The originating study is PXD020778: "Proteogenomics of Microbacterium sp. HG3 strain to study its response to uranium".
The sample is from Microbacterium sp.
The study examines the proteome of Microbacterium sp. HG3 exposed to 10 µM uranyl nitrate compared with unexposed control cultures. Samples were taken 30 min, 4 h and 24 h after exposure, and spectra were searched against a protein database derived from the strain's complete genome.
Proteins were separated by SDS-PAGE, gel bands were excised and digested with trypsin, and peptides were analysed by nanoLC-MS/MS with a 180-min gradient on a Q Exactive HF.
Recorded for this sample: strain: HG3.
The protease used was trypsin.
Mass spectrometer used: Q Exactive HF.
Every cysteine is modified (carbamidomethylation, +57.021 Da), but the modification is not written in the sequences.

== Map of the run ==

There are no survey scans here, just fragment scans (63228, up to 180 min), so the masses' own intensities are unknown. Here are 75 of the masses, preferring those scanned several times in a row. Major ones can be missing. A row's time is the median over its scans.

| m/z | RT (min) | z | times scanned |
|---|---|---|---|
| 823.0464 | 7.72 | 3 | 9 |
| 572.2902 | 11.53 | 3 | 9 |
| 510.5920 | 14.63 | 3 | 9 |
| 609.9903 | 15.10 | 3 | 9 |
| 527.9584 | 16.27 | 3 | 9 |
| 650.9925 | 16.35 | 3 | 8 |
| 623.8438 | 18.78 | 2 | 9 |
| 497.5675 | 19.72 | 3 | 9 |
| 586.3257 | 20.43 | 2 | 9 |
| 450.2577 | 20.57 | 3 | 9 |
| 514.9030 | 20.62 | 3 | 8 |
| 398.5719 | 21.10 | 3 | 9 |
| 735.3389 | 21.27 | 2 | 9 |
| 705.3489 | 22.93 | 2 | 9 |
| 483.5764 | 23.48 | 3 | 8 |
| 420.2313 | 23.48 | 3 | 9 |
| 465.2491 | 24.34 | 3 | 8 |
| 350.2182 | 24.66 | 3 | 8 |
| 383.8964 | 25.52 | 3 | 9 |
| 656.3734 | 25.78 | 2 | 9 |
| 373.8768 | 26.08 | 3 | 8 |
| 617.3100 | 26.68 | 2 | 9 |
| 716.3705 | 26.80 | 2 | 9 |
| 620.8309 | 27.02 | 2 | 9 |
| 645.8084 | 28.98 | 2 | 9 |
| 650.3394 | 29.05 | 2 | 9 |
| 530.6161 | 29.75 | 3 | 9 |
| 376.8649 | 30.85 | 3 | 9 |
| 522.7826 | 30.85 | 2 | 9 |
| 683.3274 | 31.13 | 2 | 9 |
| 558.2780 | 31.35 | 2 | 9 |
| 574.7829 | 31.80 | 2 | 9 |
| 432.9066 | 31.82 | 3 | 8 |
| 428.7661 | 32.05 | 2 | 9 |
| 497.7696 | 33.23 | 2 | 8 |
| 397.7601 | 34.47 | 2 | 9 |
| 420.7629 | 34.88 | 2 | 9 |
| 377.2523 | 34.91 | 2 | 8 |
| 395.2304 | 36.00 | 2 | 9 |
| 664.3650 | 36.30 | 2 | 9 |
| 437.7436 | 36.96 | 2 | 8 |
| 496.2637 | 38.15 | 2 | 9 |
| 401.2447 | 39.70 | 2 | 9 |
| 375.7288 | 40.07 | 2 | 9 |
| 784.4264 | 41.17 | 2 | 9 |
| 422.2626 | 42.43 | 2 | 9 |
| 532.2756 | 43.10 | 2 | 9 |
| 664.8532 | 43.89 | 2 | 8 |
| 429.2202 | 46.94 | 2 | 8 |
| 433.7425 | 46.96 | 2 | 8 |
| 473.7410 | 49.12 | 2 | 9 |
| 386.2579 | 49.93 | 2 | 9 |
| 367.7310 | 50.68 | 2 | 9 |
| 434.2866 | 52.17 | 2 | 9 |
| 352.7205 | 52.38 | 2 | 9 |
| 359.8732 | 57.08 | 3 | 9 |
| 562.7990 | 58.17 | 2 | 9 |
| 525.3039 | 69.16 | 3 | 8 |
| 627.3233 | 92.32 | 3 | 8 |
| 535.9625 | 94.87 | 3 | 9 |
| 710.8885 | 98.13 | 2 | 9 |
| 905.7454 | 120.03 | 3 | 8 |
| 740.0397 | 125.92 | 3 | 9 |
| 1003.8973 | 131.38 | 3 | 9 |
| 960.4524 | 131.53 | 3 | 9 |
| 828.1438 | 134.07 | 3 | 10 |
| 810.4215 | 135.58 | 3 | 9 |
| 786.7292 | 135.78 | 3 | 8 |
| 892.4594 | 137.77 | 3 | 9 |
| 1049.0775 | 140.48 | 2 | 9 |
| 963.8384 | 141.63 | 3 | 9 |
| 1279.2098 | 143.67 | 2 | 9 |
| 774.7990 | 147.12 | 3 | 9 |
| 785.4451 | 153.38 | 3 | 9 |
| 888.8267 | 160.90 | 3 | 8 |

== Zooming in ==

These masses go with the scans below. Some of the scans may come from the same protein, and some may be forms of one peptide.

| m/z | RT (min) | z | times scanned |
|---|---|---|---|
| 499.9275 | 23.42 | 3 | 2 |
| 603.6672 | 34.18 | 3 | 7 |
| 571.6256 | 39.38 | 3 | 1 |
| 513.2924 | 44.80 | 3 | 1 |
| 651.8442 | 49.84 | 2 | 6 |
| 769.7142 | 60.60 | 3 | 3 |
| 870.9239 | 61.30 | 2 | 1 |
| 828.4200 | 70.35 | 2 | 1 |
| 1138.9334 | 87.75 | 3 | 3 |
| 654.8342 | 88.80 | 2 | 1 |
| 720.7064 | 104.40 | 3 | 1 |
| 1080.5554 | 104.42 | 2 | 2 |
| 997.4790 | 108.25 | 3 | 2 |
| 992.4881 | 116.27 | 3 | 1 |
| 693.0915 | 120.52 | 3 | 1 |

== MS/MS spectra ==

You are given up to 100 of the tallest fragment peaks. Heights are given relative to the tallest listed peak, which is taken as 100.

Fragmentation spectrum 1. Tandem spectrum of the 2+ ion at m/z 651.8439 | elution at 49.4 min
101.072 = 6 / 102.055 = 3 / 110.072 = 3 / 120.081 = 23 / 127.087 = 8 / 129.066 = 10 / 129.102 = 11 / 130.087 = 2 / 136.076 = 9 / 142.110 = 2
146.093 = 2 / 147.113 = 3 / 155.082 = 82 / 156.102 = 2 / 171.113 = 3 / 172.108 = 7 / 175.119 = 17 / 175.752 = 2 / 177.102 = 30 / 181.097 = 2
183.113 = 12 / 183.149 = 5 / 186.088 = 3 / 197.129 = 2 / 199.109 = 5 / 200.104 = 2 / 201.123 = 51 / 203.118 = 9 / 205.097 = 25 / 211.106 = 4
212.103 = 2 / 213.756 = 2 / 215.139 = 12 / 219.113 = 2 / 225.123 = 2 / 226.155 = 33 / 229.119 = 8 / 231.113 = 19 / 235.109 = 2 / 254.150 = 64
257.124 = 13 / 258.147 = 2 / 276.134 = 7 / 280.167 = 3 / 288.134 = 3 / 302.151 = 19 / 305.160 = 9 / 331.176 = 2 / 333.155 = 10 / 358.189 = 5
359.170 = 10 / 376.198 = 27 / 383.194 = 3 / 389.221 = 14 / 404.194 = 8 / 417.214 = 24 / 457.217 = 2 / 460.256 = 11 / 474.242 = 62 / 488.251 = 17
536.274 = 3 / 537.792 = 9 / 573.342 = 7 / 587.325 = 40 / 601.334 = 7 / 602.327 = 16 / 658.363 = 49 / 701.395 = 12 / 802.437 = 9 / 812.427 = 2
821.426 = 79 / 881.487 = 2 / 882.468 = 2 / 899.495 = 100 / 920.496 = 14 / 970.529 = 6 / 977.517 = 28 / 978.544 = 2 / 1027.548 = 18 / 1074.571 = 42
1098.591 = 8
Peak annotations: 899.495 is y8; 177.102 is a2; 376.198 is a5; 205.097 is b2; 120.081 is F immonium; 1027.548 is y10; 175.119 is y1; 602.327 is y5; 701.395 is y6; 333.155 is b4; 802.437 is y7; 305.160 is a4; 1098.591 is y11; 404.194 is b5; 276.134 is b3; 970.529 is y9; 101.072 is Q immonium; 102.055 is E immonium; 882.468 is y8-NH3; 881.487 is y8-H2O; 200.104 is internal-AGA; 258.147 is internal-TVG
Possible peptides:
1. GFAGAPTVGQLER [secure, 99%]
Another precursor seems to contribute: EVPGVYALGGGGAR (2+, m/z 651.84): 229.119 is b2; 383.194 is b4; 474.242 is y6; 587.325 is y7; 658.363 is y8; 821.426 is y9; 920.496 is y10; 977.517 is y11; 1074.571 is y12

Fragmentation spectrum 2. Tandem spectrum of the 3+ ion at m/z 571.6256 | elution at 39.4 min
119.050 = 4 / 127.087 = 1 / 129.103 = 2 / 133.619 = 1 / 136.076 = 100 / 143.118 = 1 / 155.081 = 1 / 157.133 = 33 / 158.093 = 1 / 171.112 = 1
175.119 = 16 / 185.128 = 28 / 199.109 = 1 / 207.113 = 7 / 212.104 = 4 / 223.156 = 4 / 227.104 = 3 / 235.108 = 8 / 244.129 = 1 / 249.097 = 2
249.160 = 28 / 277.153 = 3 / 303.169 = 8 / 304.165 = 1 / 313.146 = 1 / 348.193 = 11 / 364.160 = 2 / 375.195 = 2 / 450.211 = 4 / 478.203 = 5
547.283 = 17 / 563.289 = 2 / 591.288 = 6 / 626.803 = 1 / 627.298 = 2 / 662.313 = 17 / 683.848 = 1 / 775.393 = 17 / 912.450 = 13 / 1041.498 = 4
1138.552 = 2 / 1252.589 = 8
Peak annotations: 136.076 is Y immonium; 157.133 is a2; 249.160 is internal-YI-CO; 185.128 is b2; 662.313 is y6; 547.283 is y5; 775.393 is y7; 175.119 is y1; 912.450 is y8; 348.193 is b3; 1252.589 is y12; 235.108 is internal-AY; 207.113 is internal-AY-CO; 212.104 is internal-GGP; 1041.498 is y9; 227.104 is internal-PE; 277.153 is internal-YI; 364.160 is internal-PEH; 375.195 is y3; 1138.552 is y10; 155.081 is internal-GP; 244.129 is internal-TAA; 143.118 is internal-IG-CO; 626.803 is y12++; 171.112 is internal-IG; 199.109 is internal-PE-CO; 304.165 is y2; 158.093 is y1-NH3; 127.087 is internal-GP-CO
Possible peptides:
1. IAYIGGPEHIDTAAER [secure, 99%]

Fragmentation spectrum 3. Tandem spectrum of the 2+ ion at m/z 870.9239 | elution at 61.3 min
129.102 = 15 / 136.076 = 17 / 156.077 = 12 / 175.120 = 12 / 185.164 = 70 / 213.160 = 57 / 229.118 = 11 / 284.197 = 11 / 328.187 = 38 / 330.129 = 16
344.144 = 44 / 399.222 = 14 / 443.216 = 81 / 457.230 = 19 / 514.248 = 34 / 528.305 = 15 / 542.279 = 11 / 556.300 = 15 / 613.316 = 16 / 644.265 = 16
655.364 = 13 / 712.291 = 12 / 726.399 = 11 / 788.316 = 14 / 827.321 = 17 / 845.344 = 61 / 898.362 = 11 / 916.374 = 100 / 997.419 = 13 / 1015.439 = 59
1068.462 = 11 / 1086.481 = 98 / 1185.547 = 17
Peak annotations: 916.374 is y11; 1086.481 is y13; 443.216 is b4; 185.164 is a2; 845.344 is y10; 1015.439 is y12; 213.160 is b2; 344.144 is internal-DDL; 328.187 is b3; 827.321 is y10-H2O; 1185.547 is y14; 330.129 is internal-VDD; 644.265 is y7; 528.305 is a5; 556.300 is b5; 788.316 is y9; 399.222 is internal-DLVA; 997.419 is y12-H2O; 655.364 is b6; 726.399 is b7; 1068.462 is y13-H2O; 284.197 is internal-LVA; 229.118 is internal-DL; 898.362 is y11-H2O
Possible peptides:
1. LVDDLVAVAGGSHSSGADA [secure, 99%]

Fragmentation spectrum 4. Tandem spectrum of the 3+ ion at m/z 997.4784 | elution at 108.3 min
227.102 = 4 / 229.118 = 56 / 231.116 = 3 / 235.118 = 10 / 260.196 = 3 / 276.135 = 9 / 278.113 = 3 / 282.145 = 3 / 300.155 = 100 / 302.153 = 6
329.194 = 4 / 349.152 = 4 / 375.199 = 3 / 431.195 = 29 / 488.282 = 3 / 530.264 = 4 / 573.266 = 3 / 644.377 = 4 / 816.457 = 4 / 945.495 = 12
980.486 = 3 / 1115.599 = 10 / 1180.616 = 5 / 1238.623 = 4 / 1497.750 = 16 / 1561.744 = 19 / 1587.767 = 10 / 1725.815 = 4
Peak annotations: 300.155 is b3; 229.118 is b2; 431.195 is b4; 1561.744 is y14; 1497.750 is y14-CH4SO; 235.118 is internal-PH; 276.135 is internal-FQ; 302.153 is internal-AMV; 530.264 is b5; 349.152 is internal-NYA; 980.486 is y9; 278.113 is internal-NY; 260.196 is y2; 282.145 is b3-H2O; 231.116 is internal-MV
Possible peptides:
1. DIAMVFQNYALYPHM(ox)TVAENMGFALK [probable, 90%]

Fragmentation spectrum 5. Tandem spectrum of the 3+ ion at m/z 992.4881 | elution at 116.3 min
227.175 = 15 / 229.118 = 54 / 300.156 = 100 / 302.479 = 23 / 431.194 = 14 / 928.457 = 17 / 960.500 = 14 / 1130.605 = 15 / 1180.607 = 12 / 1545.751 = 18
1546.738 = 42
Peak annotations: 300.156 is b3; 229.118 is b2; 1545.751 is y14; 431.194 is b4; 1180.607 is y11
Possible peptides:
1. DIAMVFQNYALYPHMTVAENMGFALK isolated at M+1 [uncertain, 55%]

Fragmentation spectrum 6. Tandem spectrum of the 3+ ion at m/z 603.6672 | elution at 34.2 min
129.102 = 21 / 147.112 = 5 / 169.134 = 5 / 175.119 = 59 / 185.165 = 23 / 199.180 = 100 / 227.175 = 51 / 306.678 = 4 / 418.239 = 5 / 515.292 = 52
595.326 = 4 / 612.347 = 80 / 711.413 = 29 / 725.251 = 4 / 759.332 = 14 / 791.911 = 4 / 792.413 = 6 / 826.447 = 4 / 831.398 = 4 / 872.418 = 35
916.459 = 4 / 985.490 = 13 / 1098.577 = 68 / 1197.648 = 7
Peak annotations: 199.180 is a2; 612.347 is y5; 1098.577 is b10; 175.119 is y1; 515.292 is y4; 227.175 is b2; 711.413 is y6; 1197.648 is b11; 792.413 is y14++ M+1; 418.239 is y3; 791.911 is y14++; 306.678 is y5++; 595.326 is y5-NH3; 826.447 is y7
Possible peptides:
1. ILIGDRDVTDVPPKDR [probable, 90%]

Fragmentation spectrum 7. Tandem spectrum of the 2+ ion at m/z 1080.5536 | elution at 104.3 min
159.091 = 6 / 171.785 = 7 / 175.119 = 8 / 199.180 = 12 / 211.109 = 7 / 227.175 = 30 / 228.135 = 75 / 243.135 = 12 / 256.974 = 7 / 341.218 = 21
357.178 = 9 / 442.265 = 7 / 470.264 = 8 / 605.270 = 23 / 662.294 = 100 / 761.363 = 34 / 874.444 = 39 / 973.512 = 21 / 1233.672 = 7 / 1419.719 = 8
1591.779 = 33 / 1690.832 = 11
Peak annotations: 662.294 is y7; 228.135 is b2; 874.444 is y9; 761.363 is y8; 1591.779 is y16; 605.270 is y6; 973.512 is y10; 341.218 is b3; 243.135 is internal-LE; 1690.832 is y17; 357.178 is internal-NLE; 470.264 is b4; 1419.719 is y14; 1233.672 is y12; 211.109 is b2-NH3; 442.265 is a4
Possible peptides:
1. LNLEVGDGEFLVLVGPSGCGK [secure, 99%]

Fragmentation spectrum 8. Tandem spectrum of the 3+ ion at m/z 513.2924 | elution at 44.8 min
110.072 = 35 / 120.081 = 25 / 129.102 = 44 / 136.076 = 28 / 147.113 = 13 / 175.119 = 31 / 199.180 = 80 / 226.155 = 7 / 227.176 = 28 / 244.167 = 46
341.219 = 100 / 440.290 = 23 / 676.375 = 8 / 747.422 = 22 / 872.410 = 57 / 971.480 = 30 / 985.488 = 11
Against scan 6, the neutral mass is about 271.12 Da lighter. The peaks in common include that scan's b2. Moved by the same mass: that scan's y3 to 147.113 (y1 here), y4 to 244.167 (y2 here), y5 to 341.219 (y3 here), y6 to 440.290 (y4 here).
Peak annotations: 341.219 is y3; 199.180 is a2; 244.167 is y2; 129.102 is y1-H2O; 227.176 is b2; 440.290 is y4; 147.113 is y1; 226.155 is y2-H2O
Possible peptides:
1. ILIGDRDVTDVPPK [probable, 90%]

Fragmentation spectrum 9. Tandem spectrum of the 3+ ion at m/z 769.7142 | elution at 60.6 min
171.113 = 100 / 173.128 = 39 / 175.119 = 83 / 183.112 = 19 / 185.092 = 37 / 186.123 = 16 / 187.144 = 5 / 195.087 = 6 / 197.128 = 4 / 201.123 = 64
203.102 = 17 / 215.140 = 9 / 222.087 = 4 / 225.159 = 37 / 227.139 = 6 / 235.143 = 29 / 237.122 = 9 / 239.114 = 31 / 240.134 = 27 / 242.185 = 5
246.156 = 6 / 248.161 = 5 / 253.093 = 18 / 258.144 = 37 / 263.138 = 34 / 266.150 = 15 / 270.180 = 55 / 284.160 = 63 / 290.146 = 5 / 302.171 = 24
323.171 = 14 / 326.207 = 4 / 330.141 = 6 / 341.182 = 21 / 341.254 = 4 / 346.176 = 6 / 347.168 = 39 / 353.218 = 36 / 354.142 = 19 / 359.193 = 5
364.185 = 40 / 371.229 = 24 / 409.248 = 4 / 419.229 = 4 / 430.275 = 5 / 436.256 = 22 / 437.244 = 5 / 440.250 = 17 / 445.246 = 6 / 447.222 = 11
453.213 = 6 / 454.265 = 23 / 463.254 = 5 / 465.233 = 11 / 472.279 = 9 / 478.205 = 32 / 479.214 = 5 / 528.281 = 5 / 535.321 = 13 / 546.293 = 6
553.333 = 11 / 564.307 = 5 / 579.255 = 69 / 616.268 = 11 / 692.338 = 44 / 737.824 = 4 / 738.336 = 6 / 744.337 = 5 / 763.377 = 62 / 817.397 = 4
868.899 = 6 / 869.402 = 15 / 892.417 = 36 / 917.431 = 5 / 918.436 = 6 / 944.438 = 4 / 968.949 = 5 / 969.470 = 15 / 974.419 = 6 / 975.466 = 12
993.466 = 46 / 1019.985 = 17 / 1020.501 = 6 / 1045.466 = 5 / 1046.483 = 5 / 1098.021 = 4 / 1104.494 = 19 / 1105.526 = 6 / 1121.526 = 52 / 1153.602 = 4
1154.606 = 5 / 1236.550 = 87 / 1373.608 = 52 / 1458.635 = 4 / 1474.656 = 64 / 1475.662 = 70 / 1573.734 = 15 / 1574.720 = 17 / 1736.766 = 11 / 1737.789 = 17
Peak annotations: 171.113 is b2; 1236.550 is y11; 175.119 is y1; 1475.662 is y13 M+1; 579.255 is y5; 201.123 is internal-VT; 1474.656 is y13; 284.160 is internal-VTT-H2O; 763.377 is y7; 270.180 is b3; 1373.608 is y12; 1121.526 is y10; 993.466 is y9; 692.338 is y6; 364.185 is internal-TVY; 173.128 is internal-VT-CO; 347.168 is y3; 185.092 is internal-TT-H2O; 258.144 is internal-GVT; 892.417 is y8; 353.218 is b4-H2O; 263.138 is internal-VY; 478.205 is y4; 239.114 is internal-TH; 235.143 is internal-VY-CO; 240.134 is internal-GVT-H2O; 302.171 is internal-VTT; 371.229 is b4; 454.265 is b5-H2O; 354.142 is internal-THD; 183.112 is internal-VT-H2O; 1104.494 is y10-NH3; 253.093 is internal-HD; 203.102 is internal-TT; 1573.734 is y14; 465.233 is internal-TTVY; 553.333 is b6-H2O; 215.140 is internal-LT; 472.279 is b5; 868.899 is y15++; 918.436 is y16++; 346.176 is internal-TVY-H2O; 330.141 is y3-NH3; 463.254 is internal-TVYV; 359.193 is internal-GVTT; 242.185 is a3; 187.144 is internal-LT-CO; 968.949 is y17++; 290.146 is y2; 197.128 is internal-LT-H2O
Possible peptides:
1. LGVTTVYVTHDQTEALTMGDR [secure, 99%]

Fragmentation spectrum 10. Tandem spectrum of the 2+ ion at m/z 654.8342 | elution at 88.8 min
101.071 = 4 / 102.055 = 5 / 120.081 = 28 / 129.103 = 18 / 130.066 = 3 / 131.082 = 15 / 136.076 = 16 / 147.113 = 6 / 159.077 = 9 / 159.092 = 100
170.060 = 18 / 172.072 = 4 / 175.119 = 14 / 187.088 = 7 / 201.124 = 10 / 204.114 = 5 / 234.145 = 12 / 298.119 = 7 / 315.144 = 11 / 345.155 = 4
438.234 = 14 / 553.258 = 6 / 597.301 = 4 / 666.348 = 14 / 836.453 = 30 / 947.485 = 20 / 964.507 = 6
Peak annotations: 159.092 is W immonium; 836.453 is y8; 120.081 is F immonium; 947.485 is y9-NH3; 129.103 is y1-H2O; 131.082 is a2; 438.234 is y4; 666.348 is y6; 234.145 is y2; 315.144 is internal-WQ; 159.077 is b2; 147.113 is y1; 553.258 is y5; 964.507 is y9; 101.071 is Q immonium; 345.155 is b3
Possible peptides:
1. SAWQGILDGFSK [secure, 99%]

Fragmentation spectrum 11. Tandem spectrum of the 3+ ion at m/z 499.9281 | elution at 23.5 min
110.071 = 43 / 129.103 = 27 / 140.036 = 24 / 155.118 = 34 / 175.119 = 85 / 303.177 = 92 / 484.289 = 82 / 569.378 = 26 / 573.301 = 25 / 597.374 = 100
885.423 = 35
Peak annotations: 597.374 is b5; 303.177 is y2; 175.119 is y1; 484.289 is b4; 569.378 is a5
Possible peptides:
1. VRVEIPEQEDQR [probable, 90%]

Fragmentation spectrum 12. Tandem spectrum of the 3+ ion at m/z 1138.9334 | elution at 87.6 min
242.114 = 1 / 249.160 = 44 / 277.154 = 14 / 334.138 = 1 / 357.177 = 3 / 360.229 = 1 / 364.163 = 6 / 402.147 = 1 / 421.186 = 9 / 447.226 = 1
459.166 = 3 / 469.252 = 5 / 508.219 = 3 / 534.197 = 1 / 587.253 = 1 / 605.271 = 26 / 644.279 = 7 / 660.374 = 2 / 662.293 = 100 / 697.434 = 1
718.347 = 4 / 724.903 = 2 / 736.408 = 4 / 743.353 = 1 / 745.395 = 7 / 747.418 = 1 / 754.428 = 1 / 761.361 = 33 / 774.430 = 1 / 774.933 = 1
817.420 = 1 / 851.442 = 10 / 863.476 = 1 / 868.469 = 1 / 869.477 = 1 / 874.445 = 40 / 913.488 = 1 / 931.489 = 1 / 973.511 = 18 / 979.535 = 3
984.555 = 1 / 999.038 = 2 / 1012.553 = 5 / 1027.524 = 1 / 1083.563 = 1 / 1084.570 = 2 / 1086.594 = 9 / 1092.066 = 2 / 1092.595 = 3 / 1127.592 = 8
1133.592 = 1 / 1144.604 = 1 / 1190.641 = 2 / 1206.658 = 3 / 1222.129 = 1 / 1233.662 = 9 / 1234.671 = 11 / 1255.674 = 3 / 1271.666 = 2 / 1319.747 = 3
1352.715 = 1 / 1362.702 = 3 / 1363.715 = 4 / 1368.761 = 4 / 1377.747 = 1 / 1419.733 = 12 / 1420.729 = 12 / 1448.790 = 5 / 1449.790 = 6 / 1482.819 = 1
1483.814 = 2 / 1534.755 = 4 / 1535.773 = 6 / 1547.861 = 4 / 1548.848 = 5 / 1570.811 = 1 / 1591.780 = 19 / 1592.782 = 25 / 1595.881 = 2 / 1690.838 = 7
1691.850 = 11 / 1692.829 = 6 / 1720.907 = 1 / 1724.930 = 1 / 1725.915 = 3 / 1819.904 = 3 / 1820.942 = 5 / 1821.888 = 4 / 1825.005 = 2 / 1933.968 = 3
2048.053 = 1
Relative to scan 7, this peptide measures about 1254.69 Da heavier. Recurring here: scan 7's y7, y8, y9, y10, y12, y14, y16 and y17. Shifted by that mass: scan 7's b2 to 1482.819 (b14 here), b3 to 1595.881 (b15 here), b4 to 1724.930 (b16 here).
Peak annotations: 662.293 is y7; 249.160 is a2; 874.445 is y9; 761.361 is y8; 605.271 is y6; 1592.782 is y16 M+1; 1591.780 is y16; 973.511 is y10; 277.154 is b2; 1420.729 is y14 M+1; 1419.733 is y14; 1691.850 is y17 M+1; 1234.671 is y12 M+1; 1233.662 is y12; 421.186 is y4; 1086.594 is y11; 1127.592 is b11; 644.279 is y7-H2O; 1690.838 is y17; 745.395 is b7; 364.163 is y3; 469.252 is internal-PGGTR; 1012.553 is b10; 1534.755 is y15; 1368.761 is b13; 1363.715 is y13 M+1; 357.177 is internal-NLE; 1255.674 is b12; 1362.702 is y13; 459.166 is internal-PSGCG; 1819.904 is y18; 508.219 is y5; 1595.881 is b15; 1483.814 is b14 M+1; 1482.819 is b14; 1724.930 is b16; 913.488 is b9; 743.353 is y8-H2O; 587.253 is y6-H2O; 984.555 is a10; 242.114 is internal-GPS; 1144.604 is y22++; 402.147 is internal-PSGC; 360.229 is internal-FLV; 447.226 is internal-GEFL; 334.138 is internal-GEF
Possible peptides:
1. LYPGGTRPAVDKLNLEVGDGEFLVLVGPSGCGK [secure, 99%]

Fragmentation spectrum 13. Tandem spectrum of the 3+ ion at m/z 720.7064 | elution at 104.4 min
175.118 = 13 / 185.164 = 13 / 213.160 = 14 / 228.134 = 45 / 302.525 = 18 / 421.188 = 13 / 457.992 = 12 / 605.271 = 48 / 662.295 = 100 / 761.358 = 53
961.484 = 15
Same neutral mass as scan 7, in a different charge state and at about the same time. Shared peaks include that scan's b2, y6, y7 and y8.
Peak annotations: 662.295 is y7; 761.358 is y8; 605.271 is y6; 228.134 is b2; 213.160 is internal-LV; 421.188 is y4; 185.164 is internal-LV-CO
Possible peptides:
1. LNLEVGDGEFLVLVGPSGCGK [favoured, 65%]
2. LNLDVADGEFLVLVGPSGCGK [outside chance, 25%]
The fragments do not clearly separate these candidates.

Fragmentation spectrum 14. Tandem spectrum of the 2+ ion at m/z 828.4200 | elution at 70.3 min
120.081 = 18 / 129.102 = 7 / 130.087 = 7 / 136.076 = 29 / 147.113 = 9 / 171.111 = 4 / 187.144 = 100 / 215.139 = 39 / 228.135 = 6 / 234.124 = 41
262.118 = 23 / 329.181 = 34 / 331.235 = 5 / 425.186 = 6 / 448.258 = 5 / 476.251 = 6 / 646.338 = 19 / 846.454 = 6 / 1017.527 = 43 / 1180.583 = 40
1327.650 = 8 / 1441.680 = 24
Peak annotations: 187.144 is a2; 1017.527 is y10; 234.124 is internal-NF-CO; 1180.583 is y11; 215.139 is b2; 329.181 is b3; 136.076 is Y immonium; 1441.680 is y13; 262.118 is internal-NF; 646.338 is y6; 120.081 is F immonium; 147.113 is y1; 1327.650 is y12; 130.087 is y1-NH3; 129.102 is y1-H2O; 228.135 is internal-IN; 846.454 is y8; 476.251 is b4; 448.258 is a4; 331.235 is y3; 171.111 is internal-LG
Possible peptides:
1. TINFYGNSLGEEALK [secure, 99%]

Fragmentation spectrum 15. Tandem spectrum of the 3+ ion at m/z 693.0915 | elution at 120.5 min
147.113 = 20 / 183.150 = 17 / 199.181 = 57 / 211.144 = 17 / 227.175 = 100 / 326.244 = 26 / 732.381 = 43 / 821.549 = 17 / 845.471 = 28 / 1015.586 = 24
Peak annotations: 227.175 is b2; 199.181 is a2; 732.381 is y7; 845.471 is y8; 326.244 is b3; 1015.586 is y10; 147.113 is y1; 211.144 is internal-LP; 821.549 is b8; 183.150 is internal-LP-CO
Possible peptides:
1. LLVLPLTAAGIGIITNGEIAK [probable, 90%]

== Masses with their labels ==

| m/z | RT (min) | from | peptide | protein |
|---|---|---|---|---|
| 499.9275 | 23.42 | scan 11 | VRVEIPEQEDQR | - |
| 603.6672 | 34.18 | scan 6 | ILIGDRDVTDVPPKDR | ugpC |
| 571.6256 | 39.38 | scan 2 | IAYIGGPEHIDTAAER | - |
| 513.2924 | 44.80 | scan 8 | ILIGDRDVTDVPPK | ugpC |
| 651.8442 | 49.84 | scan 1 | GFAGAPTVGQLER | - |
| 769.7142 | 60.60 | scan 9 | LGVTTVYVTHDQTEALTMGDR | ugpC |
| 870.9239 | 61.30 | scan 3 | LVDDLVAVAGGSHSSGADA | - |
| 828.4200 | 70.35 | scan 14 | TINFYGNSLGEEALK | ABC transporter substrate-binding protein (A0AAJ5VD50) |
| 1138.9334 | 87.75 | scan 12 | LYPGGTRPAVDKLNLEVGDGEFLVLVGPSGCGK | ugpC |
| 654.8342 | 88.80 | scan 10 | SAWQGILDGFSK | ABC transporter substrate-binding protein (A0AAJ5VD50) |
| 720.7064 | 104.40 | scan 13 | LNLEVGDGEFLVLVGPSGCGK (uncertain) | ugpC, if the peptide is right |
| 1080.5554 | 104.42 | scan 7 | LNLEVGDGEFLVLVGPSGCGK | ugpC |
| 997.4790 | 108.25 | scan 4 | DIAMVFQNYALYPHM(ox)TVAENMGFALK | ugpC |
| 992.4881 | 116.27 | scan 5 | DIAMVFQNYALYPHMTVAENMGFALK isolated at M+1 (uncertain) | ugpC, if the peptide is right |
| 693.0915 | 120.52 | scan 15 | LLVLPLTAAGIGIITNGEIAK | ABC transporter substrate-binding protein (A0AAJ5VD50) |

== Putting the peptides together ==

- Scans 4, 6, 7, 8, 9 and 12: 6 peptides of Sn-glycerol-3-phosphate ABC transporter ATP-binding protein UgpC (ugpC, A0ACD4B422, Microbacterium maritypicum). These scans cover residues 12-44, 62-103 and 185-205 of its 367 residues. Scans 5 and 13 may belong here too.
- Scans 10, 14 and 15: 3 peptides of ABC transporter substrate-binding protein (PWF71_05355, A0AAJ5VD50, Microbacterium maritypicum). These scans cover residues 53-79 and 152-172 of its 437 residues.